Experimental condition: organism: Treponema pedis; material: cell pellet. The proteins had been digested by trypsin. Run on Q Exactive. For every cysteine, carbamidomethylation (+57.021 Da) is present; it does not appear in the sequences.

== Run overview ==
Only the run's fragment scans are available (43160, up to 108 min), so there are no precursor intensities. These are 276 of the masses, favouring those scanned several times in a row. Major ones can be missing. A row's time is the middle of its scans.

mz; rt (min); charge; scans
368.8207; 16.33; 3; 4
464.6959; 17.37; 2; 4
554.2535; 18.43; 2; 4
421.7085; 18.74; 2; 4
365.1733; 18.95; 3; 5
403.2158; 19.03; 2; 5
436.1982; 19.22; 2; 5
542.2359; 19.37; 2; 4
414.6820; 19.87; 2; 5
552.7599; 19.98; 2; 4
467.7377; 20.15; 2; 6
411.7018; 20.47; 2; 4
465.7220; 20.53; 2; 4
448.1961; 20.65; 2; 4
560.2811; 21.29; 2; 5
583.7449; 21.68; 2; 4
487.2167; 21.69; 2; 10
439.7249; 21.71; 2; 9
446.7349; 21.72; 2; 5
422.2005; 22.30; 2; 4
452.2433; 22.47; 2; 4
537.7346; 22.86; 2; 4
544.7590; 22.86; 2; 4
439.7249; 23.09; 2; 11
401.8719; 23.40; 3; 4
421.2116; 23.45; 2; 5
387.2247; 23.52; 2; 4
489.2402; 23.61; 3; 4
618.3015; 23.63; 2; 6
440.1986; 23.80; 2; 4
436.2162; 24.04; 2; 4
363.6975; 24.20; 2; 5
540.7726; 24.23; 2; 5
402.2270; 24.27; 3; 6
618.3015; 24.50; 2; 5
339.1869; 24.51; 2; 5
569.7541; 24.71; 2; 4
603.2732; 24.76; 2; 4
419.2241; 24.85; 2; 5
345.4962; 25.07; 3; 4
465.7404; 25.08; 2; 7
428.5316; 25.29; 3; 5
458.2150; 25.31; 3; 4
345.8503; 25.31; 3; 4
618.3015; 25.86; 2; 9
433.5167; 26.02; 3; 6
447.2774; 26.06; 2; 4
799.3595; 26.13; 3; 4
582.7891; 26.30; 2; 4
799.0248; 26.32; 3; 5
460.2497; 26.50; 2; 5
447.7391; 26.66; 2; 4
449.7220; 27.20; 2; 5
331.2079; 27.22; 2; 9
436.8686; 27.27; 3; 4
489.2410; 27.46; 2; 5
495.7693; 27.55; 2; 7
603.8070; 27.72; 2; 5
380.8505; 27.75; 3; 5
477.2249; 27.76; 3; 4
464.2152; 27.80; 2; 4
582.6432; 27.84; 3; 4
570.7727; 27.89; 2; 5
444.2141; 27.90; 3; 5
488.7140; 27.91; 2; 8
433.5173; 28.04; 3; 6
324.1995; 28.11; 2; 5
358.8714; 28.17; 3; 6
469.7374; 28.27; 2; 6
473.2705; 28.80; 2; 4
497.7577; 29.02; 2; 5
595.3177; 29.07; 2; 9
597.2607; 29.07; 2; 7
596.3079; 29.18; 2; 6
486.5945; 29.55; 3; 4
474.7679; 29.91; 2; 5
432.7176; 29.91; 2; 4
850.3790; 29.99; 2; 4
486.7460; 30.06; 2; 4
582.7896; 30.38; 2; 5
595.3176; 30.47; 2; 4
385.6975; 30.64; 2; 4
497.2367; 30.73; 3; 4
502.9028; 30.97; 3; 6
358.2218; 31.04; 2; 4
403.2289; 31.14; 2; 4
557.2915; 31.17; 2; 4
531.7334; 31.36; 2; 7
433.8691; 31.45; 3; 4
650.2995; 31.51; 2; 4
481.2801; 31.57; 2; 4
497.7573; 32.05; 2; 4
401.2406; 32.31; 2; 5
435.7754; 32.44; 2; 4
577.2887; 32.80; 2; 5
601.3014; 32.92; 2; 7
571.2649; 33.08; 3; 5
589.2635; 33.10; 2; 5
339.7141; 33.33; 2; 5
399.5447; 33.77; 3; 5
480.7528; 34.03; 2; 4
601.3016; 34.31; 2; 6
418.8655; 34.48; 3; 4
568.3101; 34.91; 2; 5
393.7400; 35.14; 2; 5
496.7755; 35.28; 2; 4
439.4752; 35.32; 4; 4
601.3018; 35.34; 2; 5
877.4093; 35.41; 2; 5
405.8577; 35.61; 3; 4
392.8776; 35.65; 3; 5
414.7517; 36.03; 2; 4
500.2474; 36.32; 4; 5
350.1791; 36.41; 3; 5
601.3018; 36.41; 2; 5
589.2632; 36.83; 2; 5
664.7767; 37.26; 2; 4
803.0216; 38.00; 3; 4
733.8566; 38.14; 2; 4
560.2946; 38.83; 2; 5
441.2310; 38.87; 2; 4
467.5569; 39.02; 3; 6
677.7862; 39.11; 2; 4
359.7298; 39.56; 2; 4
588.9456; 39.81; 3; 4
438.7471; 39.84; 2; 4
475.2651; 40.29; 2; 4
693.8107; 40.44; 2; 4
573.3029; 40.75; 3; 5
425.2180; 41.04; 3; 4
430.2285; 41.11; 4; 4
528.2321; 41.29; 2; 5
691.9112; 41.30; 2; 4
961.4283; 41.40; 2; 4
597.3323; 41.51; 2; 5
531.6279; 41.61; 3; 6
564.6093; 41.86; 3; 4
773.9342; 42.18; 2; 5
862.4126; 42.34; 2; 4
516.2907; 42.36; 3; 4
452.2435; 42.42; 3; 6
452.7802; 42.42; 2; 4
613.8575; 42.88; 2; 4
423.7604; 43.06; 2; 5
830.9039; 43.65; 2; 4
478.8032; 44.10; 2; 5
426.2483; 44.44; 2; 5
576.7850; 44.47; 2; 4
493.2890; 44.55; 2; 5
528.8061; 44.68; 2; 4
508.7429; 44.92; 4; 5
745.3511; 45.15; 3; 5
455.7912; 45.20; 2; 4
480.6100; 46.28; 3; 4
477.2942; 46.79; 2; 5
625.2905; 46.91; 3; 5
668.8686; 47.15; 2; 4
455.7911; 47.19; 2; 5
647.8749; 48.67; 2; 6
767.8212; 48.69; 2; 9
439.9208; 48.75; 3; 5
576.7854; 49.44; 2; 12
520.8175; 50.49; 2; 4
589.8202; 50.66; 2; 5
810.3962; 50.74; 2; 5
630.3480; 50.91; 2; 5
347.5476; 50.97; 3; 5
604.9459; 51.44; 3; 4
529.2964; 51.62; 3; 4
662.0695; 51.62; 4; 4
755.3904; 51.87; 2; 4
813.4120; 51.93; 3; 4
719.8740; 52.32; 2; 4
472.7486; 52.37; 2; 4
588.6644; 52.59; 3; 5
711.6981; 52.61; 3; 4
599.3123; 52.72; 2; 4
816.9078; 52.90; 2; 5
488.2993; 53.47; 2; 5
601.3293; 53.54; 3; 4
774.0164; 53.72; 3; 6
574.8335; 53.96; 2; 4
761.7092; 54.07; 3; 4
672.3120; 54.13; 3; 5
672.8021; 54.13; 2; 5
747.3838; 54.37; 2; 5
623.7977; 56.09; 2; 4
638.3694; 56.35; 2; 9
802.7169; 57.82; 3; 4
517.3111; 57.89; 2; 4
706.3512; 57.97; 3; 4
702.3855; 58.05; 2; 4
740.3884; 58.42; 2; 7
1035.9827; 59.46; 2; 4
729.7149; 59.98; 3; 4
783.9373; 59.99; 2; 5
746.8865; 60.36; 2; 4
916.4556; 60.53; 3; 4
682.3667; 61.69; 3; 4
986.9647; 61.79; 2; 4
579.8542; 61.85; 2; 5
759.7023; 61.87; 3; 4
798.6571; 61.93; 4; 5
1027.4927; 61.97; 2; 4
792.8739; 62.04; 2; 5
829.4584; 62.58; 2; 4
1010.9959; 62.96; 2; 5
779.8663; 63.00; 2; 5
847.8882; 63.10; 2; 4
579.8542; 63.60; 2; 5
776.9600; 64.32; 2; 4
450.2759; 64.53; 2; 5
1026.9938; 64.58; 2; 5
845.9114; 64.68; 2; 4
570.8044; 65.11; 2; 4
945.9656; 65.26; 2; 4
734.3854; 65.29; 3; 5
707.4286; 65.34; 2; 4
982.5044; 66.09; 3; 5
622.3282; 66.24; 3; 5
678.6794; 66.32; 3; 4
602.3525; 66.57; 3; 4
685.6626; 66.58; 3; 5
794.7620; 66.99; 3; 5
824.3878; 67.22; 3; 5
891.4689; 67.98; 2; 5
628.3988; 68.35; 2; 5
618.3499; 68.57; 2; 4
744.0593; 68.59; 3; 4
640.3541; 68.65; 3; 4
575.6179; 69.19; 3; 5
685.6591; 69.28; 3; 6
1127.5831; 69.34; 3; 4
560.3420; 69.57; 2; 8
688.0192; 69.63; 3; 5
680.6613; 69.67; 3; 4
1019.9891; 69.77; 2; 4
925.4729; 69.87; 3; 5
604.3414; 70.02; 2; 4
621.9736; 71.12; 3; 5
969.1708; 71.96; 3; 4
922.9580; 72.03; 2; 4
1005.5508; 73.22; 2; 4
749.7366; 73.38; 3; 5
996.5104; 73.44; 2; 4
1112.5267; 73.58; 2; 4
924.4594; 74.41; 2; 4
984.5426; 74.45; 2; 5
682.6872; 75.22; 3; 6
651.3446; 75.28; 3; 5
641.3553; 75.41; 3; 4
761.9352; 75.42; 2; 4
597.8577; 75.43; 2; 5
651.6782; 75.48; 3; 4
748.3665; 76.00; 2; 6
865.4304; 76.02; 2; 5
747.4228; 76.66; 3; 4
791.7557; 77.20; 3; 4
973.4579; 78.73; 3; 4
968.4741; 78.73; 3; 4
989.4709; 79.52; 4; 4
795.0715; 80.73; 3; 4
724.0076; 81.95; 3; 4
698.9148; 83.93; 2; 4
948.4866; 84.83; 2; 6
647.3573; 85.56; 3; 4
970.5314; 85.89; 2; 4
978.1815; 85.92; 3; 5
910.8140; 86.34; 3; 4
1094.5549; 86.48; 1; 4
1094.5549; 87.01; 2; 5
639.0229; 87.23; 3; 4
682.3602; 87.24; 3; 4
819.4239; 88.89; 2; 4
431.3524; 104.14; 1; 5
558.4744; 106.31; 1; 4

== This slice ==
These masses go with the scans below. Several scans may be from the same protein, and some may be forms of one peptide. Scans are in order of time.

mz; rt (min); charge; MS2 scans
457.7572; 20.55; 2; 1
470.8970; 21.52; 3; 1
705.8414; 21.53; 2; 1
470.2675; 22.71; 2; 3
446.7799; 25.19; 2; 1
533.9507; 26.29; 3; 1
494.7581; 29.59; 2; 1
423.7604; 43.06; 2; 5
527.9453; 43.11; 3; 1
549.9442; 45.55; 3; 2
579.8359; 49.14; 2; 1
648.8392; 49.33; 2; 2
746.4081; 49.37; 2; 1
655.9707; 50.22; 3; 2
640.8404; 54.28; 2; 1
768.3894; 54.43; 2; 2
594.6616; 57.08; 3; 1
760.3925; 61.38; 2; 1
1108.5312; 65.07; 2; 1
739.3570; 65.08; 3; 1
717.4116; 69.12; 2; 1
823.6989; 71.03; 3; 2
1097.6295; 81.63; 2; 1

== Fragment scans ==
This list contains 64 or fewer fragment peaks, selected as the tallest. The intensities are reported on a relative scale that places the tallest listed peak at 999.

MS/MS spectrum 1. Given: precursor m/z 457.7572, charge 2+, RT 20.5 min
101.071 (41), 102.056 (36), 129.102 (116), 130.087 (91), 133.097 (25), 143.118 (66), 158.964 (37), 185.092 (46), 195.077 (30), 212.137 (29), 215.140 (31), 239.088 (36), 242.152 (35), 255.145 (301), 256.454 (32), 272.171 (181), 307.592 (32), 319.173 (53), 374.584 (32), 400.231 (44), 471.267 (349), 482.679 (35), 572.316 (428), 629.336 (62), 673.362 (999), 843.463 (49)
Sequences that fit:
- AGITTAQPR [0.99]
Protein: Glutamate mutase epsilon subunit (glmE, S6A3L8, Treponema pedis)
Fragment matches: 673.362 = y6; 572.316 = y5; 471.267 = y4; 255.145 = y2-NH3; 272.171 = y2; 843.463 = y8; 400.231 = y3; 101.071 = a2; 242.152 = b3; 215.140 = internal-IT

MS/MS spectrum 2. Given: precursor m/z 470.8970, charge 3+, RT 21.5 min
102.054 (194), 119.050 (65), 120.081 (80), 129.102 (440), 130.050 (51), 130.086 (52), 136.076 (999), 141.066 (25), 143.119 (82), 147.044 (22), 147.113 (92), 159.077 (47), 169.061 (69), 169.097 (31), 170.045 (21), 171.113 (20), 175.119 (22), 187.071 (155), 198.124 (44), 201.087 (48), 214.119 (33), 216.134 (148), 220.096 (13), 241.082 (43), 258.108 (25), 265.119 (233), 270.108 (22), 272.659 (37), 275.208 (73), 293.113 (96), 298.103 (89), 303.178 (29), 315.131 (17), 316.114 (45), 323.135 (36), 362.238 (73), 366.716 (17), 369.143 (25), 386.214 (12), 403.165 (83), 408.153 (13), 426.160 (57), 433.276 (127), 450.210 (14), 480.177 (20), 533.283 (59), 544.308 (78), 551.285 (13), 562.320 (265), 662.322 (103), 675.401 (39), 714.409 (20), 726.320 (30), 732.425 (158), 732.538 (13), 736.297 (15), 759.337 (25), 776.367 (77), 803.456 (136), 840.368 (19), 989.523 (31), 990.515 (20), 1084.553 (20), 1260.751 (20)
Sequences that fit:
- YEEGEAGIEASKK [0.99]
Protein: Glutamate mutase epsilon subunit (glmE, S6A3L8, Treponema pedis)
Fragment matches: 136.076 = imm Y; 129.102 = y1-H2O; 562.320 = y5; 265.119 = a2; 102.054 = imm E; 732.425 = y7; 187.071 = internal-EG; 216.134 = internal-SK; 803.456 = y8; 433.276 = y4; 293.113 = b2; 147.113 = y1; 298.103 = internal-EEG-H2O; 143.119 = internal-GI-CO; 544.308 = y5-H2O; 362.238 = y3; 275.208 = y2; 169.061 = internal-EG-H2O; 130.086 = y1-NH3; 201.087 = internal-EA; 159.077 = internal-AS; 316.114 = internal-EEG; 198.124 = internal-SK-H2O; 675.401 = y6; 272.659 = y5-H2O^2; 989.523 = y10; 141.066 = internal-AS-H2O; 258.108 = internal-GEA; 714.409 = y7-H2O; 171.113 = internal-GI; 315.131 = internal-GEAG; 366.716 = y7^2

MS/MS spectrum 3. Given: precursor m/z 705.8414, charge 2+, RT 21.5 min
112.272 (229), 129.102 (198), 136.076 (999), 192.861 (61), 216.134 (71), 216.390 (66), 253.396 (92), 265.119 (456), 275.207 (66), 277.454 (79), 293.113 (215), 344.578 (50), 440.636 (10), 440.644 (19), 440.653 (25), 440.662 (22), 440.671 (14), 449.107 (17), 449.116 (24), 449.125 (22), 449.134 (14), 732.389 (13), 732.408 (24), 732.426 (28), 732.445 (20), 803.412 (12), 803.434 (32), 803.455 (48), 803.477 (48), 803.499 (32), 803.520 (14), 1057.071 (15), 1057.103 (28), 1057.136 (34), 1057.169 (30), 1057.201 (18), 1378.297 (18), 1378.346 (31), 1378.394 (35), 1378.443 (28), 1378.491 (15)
The same neutral mass as scan 2, in a different charge state and at about the same time. The peaks in common include scan 2's b2, y2, y7 and y8.
Sequences that fit:
- YEEGEAGIEASKK [0.90]
Protein: Glutamate mutase epsilon subunit (glmE, S6A3L8, Treponema pedis)
Fragment matches: 136.076 = imm Y; 265.119 = a2; 293.113 = b2; 129.102 = y1-H2O; 216.134 = internal-SK; 275.207 = y2; 803.455 = y8; 732.426 = y7

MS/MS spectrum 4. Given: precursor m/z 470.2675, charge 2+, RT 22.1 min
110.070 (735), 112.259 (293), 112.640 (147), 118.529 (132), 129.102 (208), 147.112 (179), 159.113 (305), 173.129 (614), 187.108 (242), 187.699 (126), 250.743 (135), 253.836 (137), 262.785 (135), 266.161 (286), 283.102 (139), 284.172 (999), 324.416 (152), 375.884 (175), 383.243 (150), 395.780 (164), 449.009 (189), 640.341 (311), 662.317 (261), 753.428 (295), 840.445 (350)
Sequences that fit:
- VSLEQVHK [0.99]
Protein: Iron ABC transporter substrate-binding protein (TPE_0289, S5ZRV8, Treponema pedis)
Fragment matches: 284.172 = y2; 110.070 = imm H; 840.445 = y7; 640.341 = y5; 159.113 = a2; 753.428 = y6; 266.161 = y2-H2O; 187.108 = b2; 129.102 = y1-H2O; 147.112 = y1; 383.243 = y3

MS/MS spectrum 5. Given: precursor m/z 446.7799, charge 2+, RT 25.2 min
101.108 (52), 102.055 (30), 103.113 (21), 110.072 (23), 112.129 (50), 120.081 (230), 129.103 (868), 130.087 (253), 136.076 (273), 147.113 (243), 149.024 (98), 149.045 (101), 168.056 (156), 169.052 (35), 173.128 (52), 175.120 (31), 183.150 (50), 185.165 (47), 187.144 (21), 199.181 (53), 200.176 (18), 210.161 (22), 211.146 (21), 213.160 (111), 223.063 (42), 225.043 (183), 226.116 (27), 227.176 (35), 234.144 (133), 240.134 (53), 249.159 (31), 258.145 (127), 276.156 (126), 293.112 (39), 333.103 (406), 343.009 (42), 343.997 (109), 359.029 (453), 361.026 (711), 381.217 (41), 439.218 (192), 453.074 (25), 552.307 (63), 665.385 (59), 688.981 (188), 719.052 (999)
Sequences that fit:
- KVIIYEK [0.90]
Protein: Iron ABC transporter substrate-binding protein (TPE_0289, S5ZRV8, Treponema pedis)
Fragment matches: 129.103 = y1-H2O; 136.076 = imm Y; 130.087 = y1-NH3; 147.113 = y1; 439.218 = y3; 258.145 = y2-H2O; 276.156 = y2; 552.307 = y4; 665.385 = y5; 101.108 = a1; 102.055 = imm E; 210.161 = b2-H2O; 211.146 = b2-NH3; 200.176 = a2

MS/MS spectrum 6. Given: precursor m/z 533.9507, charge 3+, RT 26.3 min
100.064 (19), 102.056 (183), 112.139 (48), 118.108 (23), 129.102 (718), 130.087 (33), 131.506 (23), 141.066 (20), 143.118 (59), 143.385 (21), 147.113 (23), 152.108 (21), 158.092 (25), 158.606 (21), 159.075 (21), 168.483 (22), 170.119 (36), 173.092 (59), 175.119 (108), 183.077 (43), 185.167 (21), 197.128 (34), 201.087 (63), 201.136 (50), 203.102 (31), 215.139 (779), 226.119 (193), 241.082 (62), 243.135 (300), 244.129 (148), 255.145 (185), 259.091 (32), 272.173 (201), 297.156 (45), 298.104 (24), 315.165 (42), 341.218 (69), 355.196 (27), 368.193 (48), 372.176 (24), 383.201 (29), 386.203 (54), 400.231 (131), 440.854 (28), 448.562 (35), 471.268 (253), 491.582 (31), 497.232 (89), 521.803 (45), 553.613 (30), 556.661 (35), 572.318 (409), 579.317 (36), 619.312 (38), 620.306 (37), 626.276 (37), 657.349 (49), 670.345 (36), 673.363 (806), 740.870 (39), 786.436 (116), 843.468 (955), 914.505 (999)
Against scan 1, this peptide measures about 685.33 Da heavier. Shared peaks include that scan's y2, y3, y4, y5, y6 and y8.
Sequences that fit:
- LEEADKAGITTAQPR [0.99]
Protein: Glutamate mutase epsilon subunit (glmE, S6A3L8, Treponema pedis)
Fragment matches: 914.505 = y9; 843.468 = y8; 673.363 = y6; 215.139 = a2; 572.318 = y5; 243.135 = b2; 471.268 = y4; 272.173 = y2; 226.119 = internal-QP; 255.145 = y2-NH3; 102.056 = imm E; 244.129 = internal-DK; 400.231 = y3; 175.119 = y1; 201.087 = internal-EA; 241.082 = internal-EE-H2O; 173.092 = internal-TA; 386.203 = internal-ADKA; 297.156 = internal-AQP; 521.803 = y10^2; 183.077 = internal-EA-H2O; 315.165 = internal-ADK; 670.345 = y13-H2O^2; 579.317 = y11^2; 259.091 = internal-EE; 203.102 = internal-TT; 383.201 = y3-NH3; 158.092 = y1-NH3; 372.176 = b3

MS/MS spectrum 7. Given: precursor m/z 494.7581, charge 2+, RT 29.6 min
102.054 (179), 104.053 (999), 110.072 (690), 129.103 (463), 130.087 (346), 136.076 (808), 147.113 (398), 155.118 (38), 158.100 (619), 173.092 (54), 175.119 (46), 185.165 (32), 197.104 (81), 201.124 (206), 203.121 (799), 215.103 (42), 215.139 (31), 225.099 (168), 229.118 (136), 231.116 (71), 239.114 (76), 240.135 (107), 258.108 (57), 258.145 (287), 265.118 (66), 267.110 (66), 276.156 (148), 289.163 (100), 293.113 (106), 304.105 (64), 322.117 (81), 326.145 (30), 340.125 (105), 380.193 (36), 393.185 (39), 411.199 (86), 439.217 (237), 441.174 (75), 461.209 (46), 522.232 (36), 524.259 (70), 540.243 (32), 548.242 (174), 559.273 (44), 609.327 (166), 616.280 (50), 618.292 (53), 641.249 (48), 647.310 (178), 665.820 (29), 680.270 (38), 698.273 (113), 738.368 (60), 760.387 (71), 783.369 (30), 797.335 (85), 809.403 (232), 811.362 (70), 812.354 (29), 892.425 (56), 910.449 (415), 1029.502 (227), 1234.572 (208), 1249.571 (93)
Sequences that fit:
- DIIVSGDGGR [0.90]
Protein: Iron ABC transporter substrate-binding protein (TPE_0289, S5ZRV8, Treponema pedis)
Fragment matches: 201.124 = a2; 647.310 = y7; 548.242 = y6; 229.118 = b2; 289.163 = y3; 760.387 = y8; 461.209 = y5; 175.119 = y1
Further peaks fit a co-eluting peptide: MVDSHTAEGLYEK, 3+, precursor 493.90. Ions: 147.113 = y1; 231.116 = b2; 276.156 = y2; 439.217 = y3; 609.327 = y5; 738.368 = y6; 809.403 = y7; 910.449 = y8; 1249.571 = y11

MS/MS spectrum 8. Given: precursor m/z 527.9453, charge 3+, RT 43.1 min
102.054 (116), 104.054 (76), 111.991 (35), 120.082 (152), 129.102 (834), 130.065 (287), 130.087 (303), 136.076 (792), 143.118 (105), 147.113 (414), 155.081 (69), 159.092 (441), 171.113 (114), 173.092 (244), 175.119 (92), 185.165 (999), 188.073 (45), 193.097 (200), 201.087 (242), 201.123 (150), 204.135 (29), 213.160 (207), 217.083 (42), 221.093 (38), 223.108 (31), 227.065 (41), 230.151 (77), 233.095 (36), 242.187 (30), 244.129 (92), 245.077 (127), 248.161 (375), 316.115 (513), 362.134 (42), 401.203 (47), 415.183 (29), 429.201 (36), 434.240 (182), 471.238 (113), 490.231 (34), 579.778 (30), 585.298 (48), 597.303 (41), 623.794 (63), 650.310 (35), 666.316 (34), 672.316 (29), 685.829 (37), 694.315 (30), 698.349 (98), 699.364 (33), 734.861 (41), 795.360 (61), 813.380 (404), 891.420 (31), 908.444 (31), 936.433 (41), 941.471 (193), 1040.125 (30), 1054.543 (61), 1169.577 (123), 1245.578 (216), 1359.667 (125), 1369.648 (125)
Sequences that fit:
- LVAEDIKDTYWTK [0.99]
Protein: Iron ABC transporter substrate-binding protein (TPE_0289, S5ZRV8, Treponema pedis)
Fragment matches: 185.165 = a2; 129.102 = y1-H2O; 136.076 = imm Y; 316.115 = internal-AED; 159.092 = imm W; 147.113 = y1; 813.380 = y6; 248.161 = y2; 130.087 = y1-NH3; 173.092 = internal-AE-CO; 201.087 = internal-AE; 213.160 = b2; 941.471 = y7; 434.240 = y3; 245.077 = internal-ED; 1369.648 = y11; 1169.577 = y9; 102.054 = imm E; 171.113 = internal-VA; 471.238 = y7^2; 143.118 = internal-VA-CO; 698.349 = y5; 244.129 = internal-KD; 230.151 = y2-H2O; 795.360 = y6-H2O; 1054.543 = y8; 585.298 = y9^2; 217.083 = internal-DT; 227.065 = internal-ED-H2O; 597.303 = y4; 734.861 = y12^2; 429.201 = internal-AEDI; 242.187 = internal-IK; 415.183 = internal-VAED

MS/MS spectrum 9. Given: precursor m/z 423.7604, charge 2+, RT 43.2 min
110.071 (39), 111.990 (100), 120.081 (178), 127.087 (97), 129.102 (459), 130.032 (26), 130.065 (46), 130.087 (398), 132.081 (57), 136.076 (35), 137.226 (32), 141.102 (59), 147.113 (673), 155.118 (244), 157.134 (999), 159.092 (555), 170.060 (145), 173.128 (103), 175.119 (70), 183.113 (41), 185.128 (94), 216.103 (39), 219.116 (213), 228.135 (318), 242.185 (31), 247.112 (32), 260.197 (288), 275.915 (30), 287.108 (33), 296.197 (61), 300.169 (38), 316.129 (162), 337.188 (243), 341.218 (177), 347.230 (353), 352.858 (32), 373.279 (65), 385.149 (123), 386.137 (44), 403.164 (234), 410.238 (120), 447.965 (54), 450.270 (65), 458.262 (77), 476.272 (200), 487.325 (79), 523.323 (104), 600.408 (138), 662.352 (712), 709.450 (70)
Sequences that fit:
- M(+15.99)VLNLLK [0.99]
Protein: Glutamate mutase epsilon subunit (glmE, S6A3L8, Treponema pedis)
Fragment matches: 147.113 = y1; 129.102 = y1-H2O; 130.087 = y1-NH3; 260.197 = y2; 219.116 = a2; 341.218 = internal-LNL; 600.408 = y5; 410.238 = b4-CH4SO; 523.323 = b5-CH4SO; 487.325 = y4; 373.279 = y3; 296.197 = b3-CH4SO; 183.113 = b2-CH4SO; 247.112 = b2; 242.185 = y2-H2O

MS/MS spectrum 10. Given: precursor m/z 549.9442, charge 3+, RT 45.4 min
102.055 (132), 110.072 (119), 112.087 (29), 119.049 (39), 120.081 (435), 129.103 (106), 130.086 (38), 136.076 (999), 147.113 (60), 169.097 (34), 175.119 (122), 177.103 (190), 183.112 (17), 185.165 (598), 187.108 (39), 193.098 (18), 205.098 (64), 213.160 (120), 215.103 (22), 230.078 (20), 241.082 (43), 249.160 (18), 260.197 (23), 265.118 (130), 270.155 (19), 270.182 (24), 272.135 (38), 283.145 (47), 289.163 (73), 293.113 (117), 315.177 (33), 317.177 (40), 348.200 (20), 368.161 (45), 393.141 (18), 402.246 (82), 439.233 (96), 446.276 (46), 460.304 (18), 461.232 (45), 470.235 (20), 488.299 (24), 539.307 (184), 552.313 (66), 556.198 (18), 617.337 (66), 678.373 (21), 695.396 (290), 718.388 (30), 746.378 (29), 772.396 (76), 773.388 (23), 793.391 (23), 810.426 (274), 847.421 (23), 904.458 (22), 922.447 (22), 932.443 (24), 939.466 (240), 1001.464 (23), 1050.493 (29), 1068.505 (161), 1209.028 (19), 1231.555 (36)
Sequences that fit:
- LVGFYEEN(+0.98)GVHLNR [0.99]
Protein: Glutamate mutase epsilon subunit (glmE, S6A3L8, Treponema pedis)
Fragment matches: 136.076 = imm Y; 185.165 = a2; 120.081 = imm F; 695.396 = y6; 810.426 = y7; 939.466 = y8; 177.103 = internal-GF-CO; 539.307 = y4; 1068.505 = y9; 102.055 = imm E; 265.118 = internal-YE-CO; 175.119 = y1; 213.160 = b2; 110.072 = imm H; 293.113 = internal-YE; 402.246 = y3; 289.163 = y2; 205.098 = internal-GF; 461.232 = y8-H2O^2; 368.161 = internal-GFY; 272.135 = y2-NH3; 112.087 = imm R-NH3; 1050.493 = y9-H2O; 270.182 = b3; 793.391 = y7-NH3; 922.447 = y8-NH3; 678.373 = y6-NH3; 348.200 = y6^2; 470.235 = y8^2; 270.155 = y4^2

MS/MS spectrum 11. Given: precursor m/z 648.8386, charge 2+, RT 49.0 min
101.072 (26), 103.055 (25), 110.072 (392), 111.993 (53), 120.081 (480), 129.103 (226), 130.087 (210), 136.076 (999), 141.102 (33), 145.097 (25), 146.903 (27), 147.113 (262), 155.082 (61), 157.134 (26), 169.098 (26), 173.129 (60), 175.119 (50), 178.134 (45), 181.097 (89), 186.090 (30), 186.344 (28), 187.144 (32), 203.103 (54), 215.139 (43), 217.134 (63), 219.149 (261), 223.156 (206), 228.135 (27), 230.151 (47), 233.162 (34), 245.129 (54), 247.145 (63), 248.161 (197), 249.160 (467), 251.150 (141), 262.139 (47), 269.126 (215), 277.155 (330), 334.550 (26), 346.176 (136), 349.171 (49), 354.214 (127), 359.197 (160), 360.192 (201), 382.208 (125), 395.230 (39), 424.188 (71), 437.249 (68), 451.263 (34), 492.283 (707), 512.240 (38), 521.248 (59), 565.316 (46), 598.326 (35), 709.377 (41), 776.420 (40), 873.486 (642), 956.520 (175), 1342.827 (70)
Sequences that fit:
- YLM(+15.99)PGNLPFTK [0.99]
Protein: Glutamate mutase epsilon subunit (glmE, S6A3L8, Treponema pedis)
Fragment matches: 136.076 = imm Y; 492.283 = y4; 873.486 = y8; 120.081 = imm F; 249.160 = a2; 277.155 = b2; 147.113 = y1; 129.103 = y1-H2O; 269.126 = internal-PGN; 130.087 = y1-NH3; 360.192 = b3-CH4SO; 248.161 = y2; 956.520 = y9-CH4SO; 346.176 = internal-PFT; 382.208 = internal-PGNL; 424.188 = b3; 437.249 = y8^2; 217.134 = internal-PF-CO; 155.082 = internal-PG; 521.248 = b4; 245.129 = internal-PF; 230.151 = y2-H2O; 395.230 = y3; 228.135 = internal-NL

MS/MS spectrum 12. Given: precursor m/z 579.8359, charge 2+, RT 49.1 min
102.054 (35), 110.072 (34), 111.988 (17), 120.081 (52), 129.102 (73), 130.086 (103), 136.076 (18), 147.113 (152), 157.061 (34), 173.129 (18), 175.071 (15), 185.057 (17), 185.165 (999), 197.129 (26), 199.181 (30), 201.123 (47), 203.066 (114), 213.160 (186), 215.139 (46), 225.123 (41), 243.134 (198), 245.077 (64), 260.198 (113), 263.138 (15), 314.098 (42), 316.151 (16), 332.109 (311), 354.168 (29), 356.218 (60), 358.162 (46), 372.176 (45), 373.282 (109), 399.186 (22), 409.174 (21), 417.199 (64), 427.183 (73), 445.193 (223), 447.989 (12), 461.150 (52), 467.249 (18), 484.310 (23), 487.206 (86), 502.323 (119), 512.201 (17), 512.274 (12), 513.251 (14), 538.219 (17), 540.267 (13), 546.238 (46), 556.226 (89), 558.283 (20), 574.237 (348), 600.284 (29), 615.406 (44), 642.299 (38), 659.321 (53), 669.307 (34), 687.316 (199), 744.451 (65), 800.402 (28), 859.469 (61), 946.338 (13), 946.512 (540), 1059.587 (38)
Sequences that fit:
- VLSDEIELIK [0.99]
Protein: Glutamate mutase epsilon subunit (glmE, S6A3L8, Treponema pedis)
Fragment matches: 185.165 = a2; 946.512 = y8; 332.109 = internal-SDE; 445.193 = internal-LSDE; 243.134 = internal-EI; 213.160 = b2; 147.113 = y1; 502.323 = y4; 203.066 = internal-SD; 260.198 = y2; 373.282 = y3; 130.086 = y1-NH3; 487.206 = internal-DEIE; 129.102 = y1-H2O; 744.451 = y6; 245.077 = internal-DE; 859.469 = y7; 356.218 = internal-IEL; 201.123 = internal-LS; 358.162 = internal-DEI; 215.139 = internal-EI-CO; 372.176 = internal-EIE; 615.406 = y5; 314.098 = internal-SDE-H2O; 225.123 = internal-EI-H2O; 1059.587 = y9; 102.054 = imm E; 354.168 = internal-EIE-H2O; 484.310 = y4-H2O; 173.129 = internal-LS-CO; 185.057 = internal-SD-H2O; 316.151 = internal-LSD; 175.071 = internal-SD-CO

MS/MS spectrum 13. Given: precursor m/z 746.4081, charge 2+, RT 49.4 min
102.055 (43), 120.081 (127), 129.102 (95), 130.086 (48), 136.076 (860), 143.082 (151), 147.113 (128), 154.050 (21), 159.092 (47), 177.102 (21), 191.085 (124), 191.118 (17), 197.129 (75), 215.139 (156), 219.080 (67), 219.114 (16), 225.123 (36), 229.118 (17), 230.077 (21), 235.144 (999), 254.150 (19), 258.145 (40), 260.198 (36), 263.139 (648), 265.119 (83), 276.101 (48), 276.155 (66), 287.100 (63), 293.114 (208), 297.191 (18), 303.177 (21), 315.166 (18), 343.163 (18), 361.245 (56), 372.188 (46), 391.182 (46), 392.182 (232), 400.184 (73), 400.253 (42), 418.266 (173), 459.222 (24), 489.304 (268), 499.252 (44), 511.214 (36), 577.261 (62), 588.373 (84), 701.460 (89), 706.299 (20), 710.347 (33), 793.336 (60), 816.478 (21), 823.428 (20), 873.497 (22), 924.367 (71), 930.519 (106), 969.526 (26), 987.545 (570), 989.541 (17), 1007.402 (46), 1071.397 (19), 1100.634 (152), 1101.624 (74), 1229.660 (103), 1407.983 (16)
Sequences that fit:
- VYEIGGGDLVAGTIK [0.99]
Protein: Glutamate mutase epsilon subunit (glmE, S6A3L8, Treponema pedis)
Fragment matches: 235.144 = a2; 136.076 = imm Y; 263.139 = b2; 987.545 = y11; 489.304 = y5; 392.182 = b3; 293.114 = internal-YE; 418.266 = y4; 215.139 = internal-TI; 1100.634 = y12; 147.113 = y1; 930.519 = y10; 129.102 = y1-H2O; 701.460 = y7; 588.373 = y6; 265.119 = internal-YE-CO; 197.129 = internal-TI-H2O; 287.100 = internal-GGGD; 361.245 = y3; 130.086 = y1-NH3; 102.055 = imm E; 400.253 = y4-H2O; 260.198 = y2; 873.497 = y9; 230.077 = internal-GGD; 816.478 = y8; 343.163 = internal-GGDL; 229.118 = internal-DL
Further peaks fit a co-eluting peptide: SMGFM(+15.99)MSEWDEK, 2+, precursor 747.29. Ions: 219.080 = b2; 276.101 = b3; 276.155 = y2; 391.182 = y3; 577.261 = y4; 793.336 = y6

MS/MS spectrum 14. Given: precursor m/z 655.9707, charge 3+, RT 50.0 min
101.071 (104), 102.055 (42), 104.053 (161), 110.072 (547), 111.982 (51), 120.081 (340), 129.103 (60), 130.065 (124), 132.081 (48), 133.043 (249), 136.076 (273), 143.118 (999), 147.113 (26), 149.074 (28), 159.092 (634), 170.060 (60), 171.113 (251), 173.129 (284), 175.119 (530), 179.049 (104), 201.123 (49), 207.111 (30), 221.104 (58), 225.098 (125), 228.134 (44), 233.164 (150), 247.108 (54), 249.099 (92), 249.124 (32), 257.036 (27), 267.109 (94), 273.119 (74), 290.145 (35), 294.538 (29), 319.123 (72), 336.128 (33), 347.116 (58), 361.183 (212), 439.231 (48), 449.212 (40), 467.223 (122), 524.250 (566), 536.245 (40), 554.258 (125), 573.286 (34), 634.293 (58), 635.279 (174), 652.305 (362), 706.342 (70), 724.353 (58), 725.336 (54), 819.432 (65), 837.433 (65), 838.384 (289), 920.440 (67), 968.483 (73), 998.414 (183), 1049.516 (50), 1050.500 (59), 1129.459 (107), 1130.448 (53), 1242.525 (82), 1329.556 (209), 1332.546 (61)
Sequences that fit:
- AVSIEHSIMCWQYADR [0.99]
Protein: Glutamate mutase epsilon subunit (glmE, S6A3L8, Treponema pedis)
Fragment matches: 143.118 = a2; 159.092 = imm W; 524.250 = y4; 110.072 = imm H; 175.119 = y1; 652.305 = y5; 838.384 = y6; 173.129 = internal-SI-CO; 136.076 = imm Y; 171.113 = b2; 133.043 = imm C(cam); 361.183 = y3; 1329.556 = y10; 998.414 = y7; 635.279 = y5-NH3; 104.053 = imm M; 225.098 = internal-HS; 467.223 = internal-SIEH; 1129.459 = y8; 101.071 = imm Q; 267.109 = internal-EH; 249.099 = internal-EH-H2O; 1242.525 = y9; 273.119 = y2-NH3; 968.483 = b9; 319.123 = internal-CW-CO; 706.342 = b7-H2O; 837.433 = b8; 819.432 = b8-H2O; 347.116 = internal-CW; 724.353 = b7; 634.293 = y5-H2O; 201.123 = internal-SI; 102.055 = imm E; 290.145 = y2

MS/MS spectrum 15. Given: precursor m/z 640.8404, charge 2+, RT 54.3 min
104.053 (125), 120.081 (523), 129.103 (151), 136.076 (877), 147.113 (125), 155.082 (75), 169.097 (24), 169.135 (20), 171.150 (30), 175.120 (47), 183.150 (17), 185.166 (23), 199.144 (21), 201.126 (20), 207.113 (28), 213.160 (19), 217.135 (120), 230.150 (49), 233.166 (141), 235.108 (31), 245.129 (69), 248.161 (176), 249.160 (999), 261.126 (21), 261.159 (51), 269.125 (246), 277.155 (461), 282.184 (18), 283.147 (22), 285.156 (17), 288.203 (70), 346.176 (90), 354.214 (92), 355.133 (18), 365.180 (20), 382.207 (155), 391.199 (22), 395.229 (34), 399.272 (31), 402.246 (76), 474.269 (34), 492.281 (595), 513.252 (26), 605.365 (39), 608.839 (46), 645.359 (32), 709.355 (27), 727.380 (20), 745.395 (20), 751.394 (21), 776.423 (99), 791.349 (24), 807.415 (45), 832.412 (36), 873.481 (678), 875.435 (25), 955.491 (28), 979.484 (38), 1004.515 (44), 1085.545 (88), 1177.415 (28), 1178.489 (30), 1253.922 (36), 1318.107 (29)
Against scan 11, this peptide measures about 16.00 Da lighter. Shared peaks include scan 11's b2, y1, y2, y3, y4 and y8.
Sequences that fit:
- YLMPGNLPFTK [0.99]
Protein: Glutamate mutase epsilon subunit (glmE, S6A3L8, Treponema pedis)
Fragment matches: 249.160 = a2; 136.076 = imm Y; 873.481 = y8; 492.281 = y4; 120.081 = imm F; 277.155 = b2; 269.125 = internal-PGN; 248.161 = y2; 382.207 = internal-PGNL; 129.103 = y1-H2O; 147.113 = y1; 104.053 = imm M; 217.135 = internal-PF-CO; 776.423 = y7; 346.176 = internal-PFT; 155.082 = internal-PG; 245.129 = internal-PF; 230.150 = y2-H2O; 1004.515 = y9; 605.365 = y5; 395.229 = y3; 474.269 = y4-H2O; 285.156 = internal-GNL

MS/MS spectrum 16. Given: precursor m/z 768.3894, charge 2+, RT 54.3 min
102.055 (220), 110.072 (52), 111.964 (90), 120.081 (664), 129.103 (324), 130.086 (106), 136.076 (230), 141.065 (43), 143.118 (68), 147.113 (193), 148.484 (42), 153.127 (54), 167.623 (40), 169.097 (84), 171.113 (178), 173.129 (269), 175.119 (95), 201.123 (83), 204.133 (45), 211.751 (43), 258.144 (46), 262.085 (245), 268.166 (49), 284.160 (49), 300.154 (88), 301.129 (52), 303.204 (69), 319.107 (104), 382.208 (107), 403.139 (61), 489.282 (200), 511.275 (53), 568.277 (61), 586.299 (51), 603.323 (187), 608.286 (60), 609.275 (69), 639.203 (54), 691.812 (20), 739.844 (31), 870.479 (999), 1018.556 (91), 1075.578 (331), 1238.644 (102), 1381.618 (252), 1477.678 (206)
Sequences that fit:
- SLM(+15.99)NGFPAVNWGVK [0.90]
Protein: Glutamate mutase epsilon subunit (glmE, S6A3L8, Treponema pedis)
Fragment matches: 870.479 = y8; 120.081 = imm F; 129.103 = y1-H2O; 173.129 = a2; 262.085 = internal-M(+15.99)N; 489.282 = y4; 147.113 = y1; 603.323 = y5; 171.113 = internal-AV; 382.208 = internal-PAVN; 130.086 = y1-NH3; 319.107 = internal-M(+15.99)NG; 169.097 = internal-PA; 201.123 = b2; 303.204 = y3; 143.118 = internal-AV-CO; 301.129 = internal-NW; 586.299 = y5-NH3; 284.160 = b3-CH4SO; 268.166 = internal-PAV

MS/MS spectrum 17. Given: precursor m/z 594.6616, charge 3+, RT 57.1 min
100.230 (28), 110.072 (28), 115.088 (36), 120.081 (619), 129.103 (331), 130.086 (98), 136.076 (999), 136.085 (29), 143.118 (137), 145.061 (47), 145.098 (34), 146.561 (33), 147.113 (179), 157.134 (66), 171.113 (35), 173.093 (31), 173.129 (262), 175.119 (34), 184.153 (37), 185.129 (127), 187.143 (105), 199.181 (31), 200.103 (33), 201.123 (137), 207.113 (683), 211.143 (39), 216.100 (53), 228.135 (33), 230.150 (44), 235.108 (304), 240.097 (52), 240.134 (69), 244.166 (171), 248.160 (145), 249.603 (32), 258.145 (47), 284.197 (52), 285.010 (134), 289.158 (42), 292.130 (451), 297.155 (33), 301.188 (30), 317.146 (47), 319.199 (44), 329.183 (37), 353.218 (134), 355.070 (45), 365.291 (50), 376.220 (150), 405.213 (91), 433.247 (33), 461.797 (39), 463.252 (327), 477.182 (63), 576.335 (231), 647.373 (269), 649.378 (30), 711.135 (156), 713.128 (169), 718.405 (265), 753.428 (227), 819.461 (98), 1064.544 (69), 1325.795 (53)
Sequences that fit:
- AYGLISLGSTTAALSGATK [0.99]
Protein: Glutamate mutase epsilon subunit (glmE, S6A3L8, Treponema pedis)
Fragment matches: 136.076 = imm Y; 207.113 = a2; 292.130 = b3; 129.103 = y1-H2O; 463.252 = y5; 235.108 = b2; 647.373 = y7; 718.405 = b7; 173.129 = internal-IS-CO; 576.335 = y6; 147.113 = y1; 376.220 = y4; 248.160 = y2; 143.118 = internal-GL-CO; 201.123 = internal-IS; 185.129 = internal-AL; 130.086 = y1-NH3; 819.461 = y9; 405.213 = b4; 240.134 = internal-SLG-H2O; 157.134 = internal-AL-CO; 216.100 = internal-SGA; 284.197 = internal-GLI; 145.061 = internal-GS; 317.146 = internal-SGAT; 258.145 = internal-SLG; 230.150 = y2-H2O; 319.199 = y3; 329.183 = internal-ALSG; 171.113 = internal-GL; 145.098 = internal-TA-CO; 173.093 = internal-TA; 301.188 = y3-H2O

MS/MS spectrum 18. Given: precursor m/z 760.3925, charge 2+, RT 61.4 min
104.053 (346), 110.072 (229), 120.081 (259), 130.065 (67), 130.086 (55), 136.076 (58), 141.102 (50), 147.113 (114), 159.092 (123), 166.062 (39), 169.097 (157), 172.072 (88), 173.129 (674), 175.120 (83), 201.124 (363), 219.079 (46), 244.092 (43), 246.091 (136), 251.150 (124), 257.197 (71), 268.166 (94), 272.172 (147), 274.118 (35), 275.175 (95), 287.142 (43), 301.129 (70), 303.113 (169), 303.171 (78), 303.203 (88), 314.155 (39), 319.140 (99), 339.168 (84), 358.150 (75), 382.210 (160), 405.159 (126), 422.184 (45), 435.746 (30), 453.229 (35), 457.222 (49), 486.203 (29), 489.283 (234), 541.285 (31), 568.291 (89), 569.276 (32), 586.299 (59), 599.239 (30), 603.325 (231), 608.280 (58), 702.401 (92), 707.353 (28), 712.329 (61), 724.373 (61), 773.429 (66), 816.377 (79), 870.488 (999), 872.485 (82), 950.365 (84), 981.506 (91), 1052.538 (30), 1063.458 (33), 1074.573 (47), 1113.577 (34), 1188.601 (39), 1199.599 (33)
Compared with scan 16, the neutral mass is about 15.99 Da lighter. Recurring here: scan 16's b2, y1, y3, y4, y5 and y8.
Sequences that fit:
- SLMNGFPAVNWGVK [0.99]
Protein: Glutamate mutase epsilon subunit (glmE, S6A3L8, Treponema pedis)
Fragment matches: 870.488 = y8; 173.129 = a2; 201.124 = b2; 104.053 = imm M; 120.081 = imm F; 489.283 = y4; 603.325 = y5; 303.113 = internal-MNG; 382.210 = internal-PAVN; 169.097 = internal-PA; 246.091 = internal-MN; 159.092 = imm W; 147.113 = y1; 319.140 = internal-NGF; 268.166 = internal-PAV; 702.401 = y6; 568.291 = internal-PAVNW; 303.203 = y3; 172.072 = internal-NG; 358.150 = internal-NWG; 301.129 = internal-NW; 773.429 = y7; 586.299 = y5-NH3; 130.086 = y1-NH3; 141.102 = internal-PA-CO; 457.222 = internal-VNWG; 1074.573 = y10; 314.155 = b3-H2O; 435.746 = y8^2; 486.203 = b5-NH3

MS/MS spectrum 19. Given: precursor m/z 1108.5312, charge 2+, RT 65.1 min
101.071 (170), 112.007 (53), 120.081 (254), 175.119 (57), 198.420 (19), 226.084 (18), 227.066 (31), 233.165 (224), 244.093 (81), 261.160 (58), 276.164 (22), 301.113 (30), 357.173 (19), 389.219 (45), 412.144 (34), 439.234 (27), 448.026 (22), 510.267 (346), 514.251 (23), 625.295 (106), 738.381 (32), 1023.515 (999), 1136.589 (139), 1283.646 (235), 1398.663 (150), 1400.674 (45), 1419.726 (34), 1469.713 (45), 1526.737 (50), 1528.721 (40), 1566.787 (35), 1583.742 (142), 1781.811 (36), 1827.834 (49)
Sequences that fit:
- FLQDEGGADFLPSTIDAYTR [0.99]
Protein: Glutamate mutase epsilon subunit (glmE, S6A3L8, Treponema pedis)
Fragment matches: 1023.515 = y9; 510.267 = y4; 120.081 = imm F; 1283.646 = y11; 233.165 = a2; 101.071 = imm Q; 1398.663 = y12; 1583.742 = y15; 1136.589 = y10; 625.295 = y5; 244.093 = internal-QD; 261.160 = b2; 175.119 = y1; 1526.737 = y14; 1827.834 = y17; 1469.713 = y13; 389.219 = b3; 738.381 = y6; 301.113 = internal-GGAD; 439.234 = y3; 514.251 = internal-PSTID; 276.164 = y2; 357.173 = internal-LQD

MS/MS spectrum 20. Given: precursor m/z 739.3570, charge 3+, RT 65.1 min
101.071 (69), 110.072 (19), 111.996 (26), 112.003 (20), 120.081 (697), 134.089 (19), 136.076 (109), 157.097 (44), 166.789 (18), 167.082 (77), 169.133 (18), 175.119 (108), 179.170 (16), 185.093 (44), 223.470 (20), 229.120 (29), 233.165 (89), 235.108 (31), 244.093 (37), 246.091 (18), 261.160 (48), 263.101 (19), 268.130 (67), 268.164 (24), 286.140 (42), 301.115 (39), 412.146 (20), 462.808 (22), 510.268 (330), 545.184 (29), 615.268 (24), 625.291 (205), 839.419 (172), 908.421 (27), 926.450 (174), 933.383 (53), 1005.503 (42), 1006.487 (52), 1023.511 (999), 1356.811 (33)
Same neutral mass as scan 19, at another charge and at about the same time. Recurring here: that scan's b2, y1, y4, y5 and y9.
Sequences that fit:
- FLQDEGGADFLPSTIDAYTR [0.90]
Protein: Glutamate mutase epsilon subunit (glmE, S6A3L8, Treponema pedis)
Fragment matches: 1023.511 = y9; 120.081 = imm F; 510.268 = y4; 625.291 = y5; 926.450 = y8; 839.419 = y7; 136.076 = imm Y; 175.119 = y1; 233.165 = a2; 167.082 = internal-PS-H2O; 101.071 = imm Q; 268.130 = internal-PST-H2O; 933.383 = b9; 1006.487 = y9-NH3; 261.160 = b2; 157.097 = internal-PS-CO; 185.093 = internal-PS; 1005.503 = y9-H2O; 286.140 = internal-PST; 301.115 = internal-GGAD; 244.093 = internal-QD; 235.108 = internal-AY; 229.120 = internal-ID; 615.268 = b5-H2O; 263.101 = internal-DF

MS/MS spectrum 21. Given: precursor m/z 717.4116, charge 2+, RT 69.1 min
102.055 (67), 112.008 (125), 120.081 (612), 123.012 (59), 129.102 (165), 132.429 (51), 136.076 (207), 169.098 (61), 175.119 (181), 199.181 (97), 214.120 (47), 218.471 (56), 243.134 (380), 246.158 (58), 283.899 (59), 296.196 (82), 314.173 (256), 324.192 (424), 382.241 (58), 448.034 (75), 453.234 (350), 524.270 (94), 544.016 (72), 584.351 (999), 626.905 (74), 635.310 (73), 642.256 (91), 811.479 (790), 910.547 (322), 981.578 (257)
Sequences that fit:
- (-17.03)-QVLEAVNLPLQAR [0.99]
Protein: Glutamate mutase epsilon subunit (glmE, S6A3L8, Treponema pedis)
Fragment matches: 584.351 = y5; 811.479 = y7; 324.192 = b3; 243.134 = internal-LE; 453.234 = b4; 910.547 = y8; 981.578 = y9; 314.173 = internal-LEA; 175.119 = y1; 524.270 = b5; 296.196 = a3; 102.055 = imm E; 246.158 = y2; 214.120 = internal-VN

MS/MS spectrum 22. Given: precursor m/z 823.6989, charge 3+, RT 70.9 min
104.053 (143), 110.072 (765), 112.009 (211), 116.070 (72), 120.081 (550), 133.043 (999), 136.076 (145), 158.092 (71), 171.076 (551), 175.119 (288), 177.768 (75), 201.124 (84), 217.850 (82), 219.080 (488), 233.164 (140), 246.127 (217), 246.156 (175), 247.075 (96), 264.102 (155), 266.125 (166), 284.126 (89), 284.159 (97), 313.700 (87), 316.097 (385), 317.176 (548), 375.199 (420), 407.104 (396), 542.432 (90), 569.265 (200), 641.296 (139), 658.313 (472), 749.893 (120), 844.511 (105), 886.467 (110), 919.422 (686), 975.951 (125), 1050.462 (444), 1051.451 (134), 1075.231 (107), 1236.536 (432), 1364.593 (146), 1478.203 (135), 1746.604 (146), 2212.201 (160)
Sequences that fit:
- DMCITTVFHQWMGGFPADEAR [0.99]
Protein: Glutamate mutase epsilon subunit (glmE, S6A3L8, Treponema pedis)
Fragment matches: 133.043 = imm C(cam); 110.072 = imm H; 919.422 = y9; 120.081 = imm F; 219.080 = a2; 658.313 = y6; 1050.462 = y10; 1236.536 = y11; 375.199 = y3; 407.104 = b3; 175.119 = y1; 246.156 = y2; 266.125 = internal-HQ; 1364.593 = y12; 104.053 = imm M; 641.296 = y6-NH3; 247.075 = b2; 284.126 = internal-PAD; 201.124 = internal-TV; 158.092 = y1-NH3

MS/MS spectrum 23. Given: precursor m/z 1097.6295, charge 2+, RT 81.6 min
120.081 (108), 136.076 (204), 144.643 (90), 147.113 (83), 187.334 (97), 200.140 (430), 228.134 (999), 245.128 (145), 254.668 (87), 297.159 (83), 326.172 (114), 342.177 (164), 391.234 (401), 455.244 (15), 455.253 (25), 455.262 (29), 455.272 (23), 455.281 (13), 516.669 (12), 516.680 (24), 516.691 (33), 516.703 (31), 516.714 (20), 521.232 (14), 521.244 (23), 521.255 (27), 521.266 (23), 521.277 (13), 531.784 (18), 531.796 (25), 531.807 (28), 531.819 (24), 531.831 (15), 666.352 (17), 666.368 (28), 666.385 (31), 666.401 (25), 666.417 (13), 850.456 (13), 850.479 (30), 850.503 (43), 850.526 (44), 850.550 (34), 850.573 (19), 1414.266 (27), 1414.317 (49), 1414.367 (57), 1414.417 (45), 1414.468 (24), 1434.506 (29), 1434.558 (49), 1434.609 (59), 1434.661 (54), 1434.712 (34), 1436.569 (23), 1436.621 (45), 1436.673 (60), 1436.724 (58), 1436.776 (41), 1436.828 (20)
Sequences that fit: unassigned

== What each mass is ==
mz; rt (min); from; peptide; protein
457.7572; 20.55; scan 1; AGITTAQPR; glmE
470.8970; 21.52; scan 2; YEEGEAGIEASKK; glmE
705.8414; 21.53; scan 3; YEEGEAGIEASKK; glmE
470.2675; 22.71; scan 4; VSLEQVHK; Iron ABC transporter substrate-binding protein (S5ZRV8)
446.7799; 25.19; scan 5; KVIIYEK; Iron ABC transporter substrate-binding protein (S5ZRV8)
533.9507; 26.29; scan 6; LEEADKAGITTAQPR; glmE
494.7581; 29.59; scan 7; DIIVSGDGGR; Iron ABC transporter substrate-binding protein (S5ZRV8)
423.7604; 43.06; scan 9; M(+15.99)VLNLLK; glmE
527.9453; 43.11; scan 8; LVAEDIKDTYWTK; Iron ABC transporter substrate-binding protein (S5ZRV8)
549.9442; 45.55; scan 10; LVGFYEEN(+0.98)GVHLNR; glmE
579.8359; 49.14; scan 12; VLSDEIELIK; glmE
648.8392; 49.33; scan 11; YLM(+15.99)PGNLPFTK; glmE
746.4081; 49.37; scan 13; VYEIGGGDLVAGTIK; glmE
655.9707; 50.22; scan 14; AVSIEHSIMCWQYADR; glmE
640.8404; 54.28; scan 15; YLMPGNLPFTK; glmE
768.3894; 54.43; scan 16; SLM(+15.99)NGFPAVNWGVK; glmE
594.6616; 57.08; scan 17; AYGLISLGSTTAALSGATK; glmE
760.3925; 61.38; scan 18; SLMNGFPAVNWGVK; glmE
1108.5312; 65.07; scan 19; FLQDEGGADFLPSTIDAYTR; glmE
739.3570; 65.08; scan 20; FLQDEGGADFLPSTIDAYTR; glmE
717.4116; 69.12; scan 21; (-17.03)-QVLEAVNLPLQAR; glmE
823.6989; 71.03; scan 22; DMCITTVFHQWMGGFPADEAR; glmE
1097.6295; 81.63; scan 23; unassigned; -

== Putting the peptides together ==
- Scans 1, 2, 3, 6, 9, 10, 11, 12, 13, 14, 15, 16, 17, 18, 19, 20, 21 and 22: 14 peptides of Glutamate mutase epsilon subunit (glmE, S6A3L8, Treponema pedis). These scans cover residues 52-66, 81-100, 104-116, 120-133, 137-149, 184-213, 283-322, 349-355, 364-373, 383-397 and 430-440 of its 485 residues.
- Scans 4, 5, 7 and 8: 4 peptides of Iron ABC transporter substrate-binding protein (TPE_0289, S5ZRV8, Treponema pedis). These scans cover residues 44-50, 72-81 and 222-242 of its 339 residues.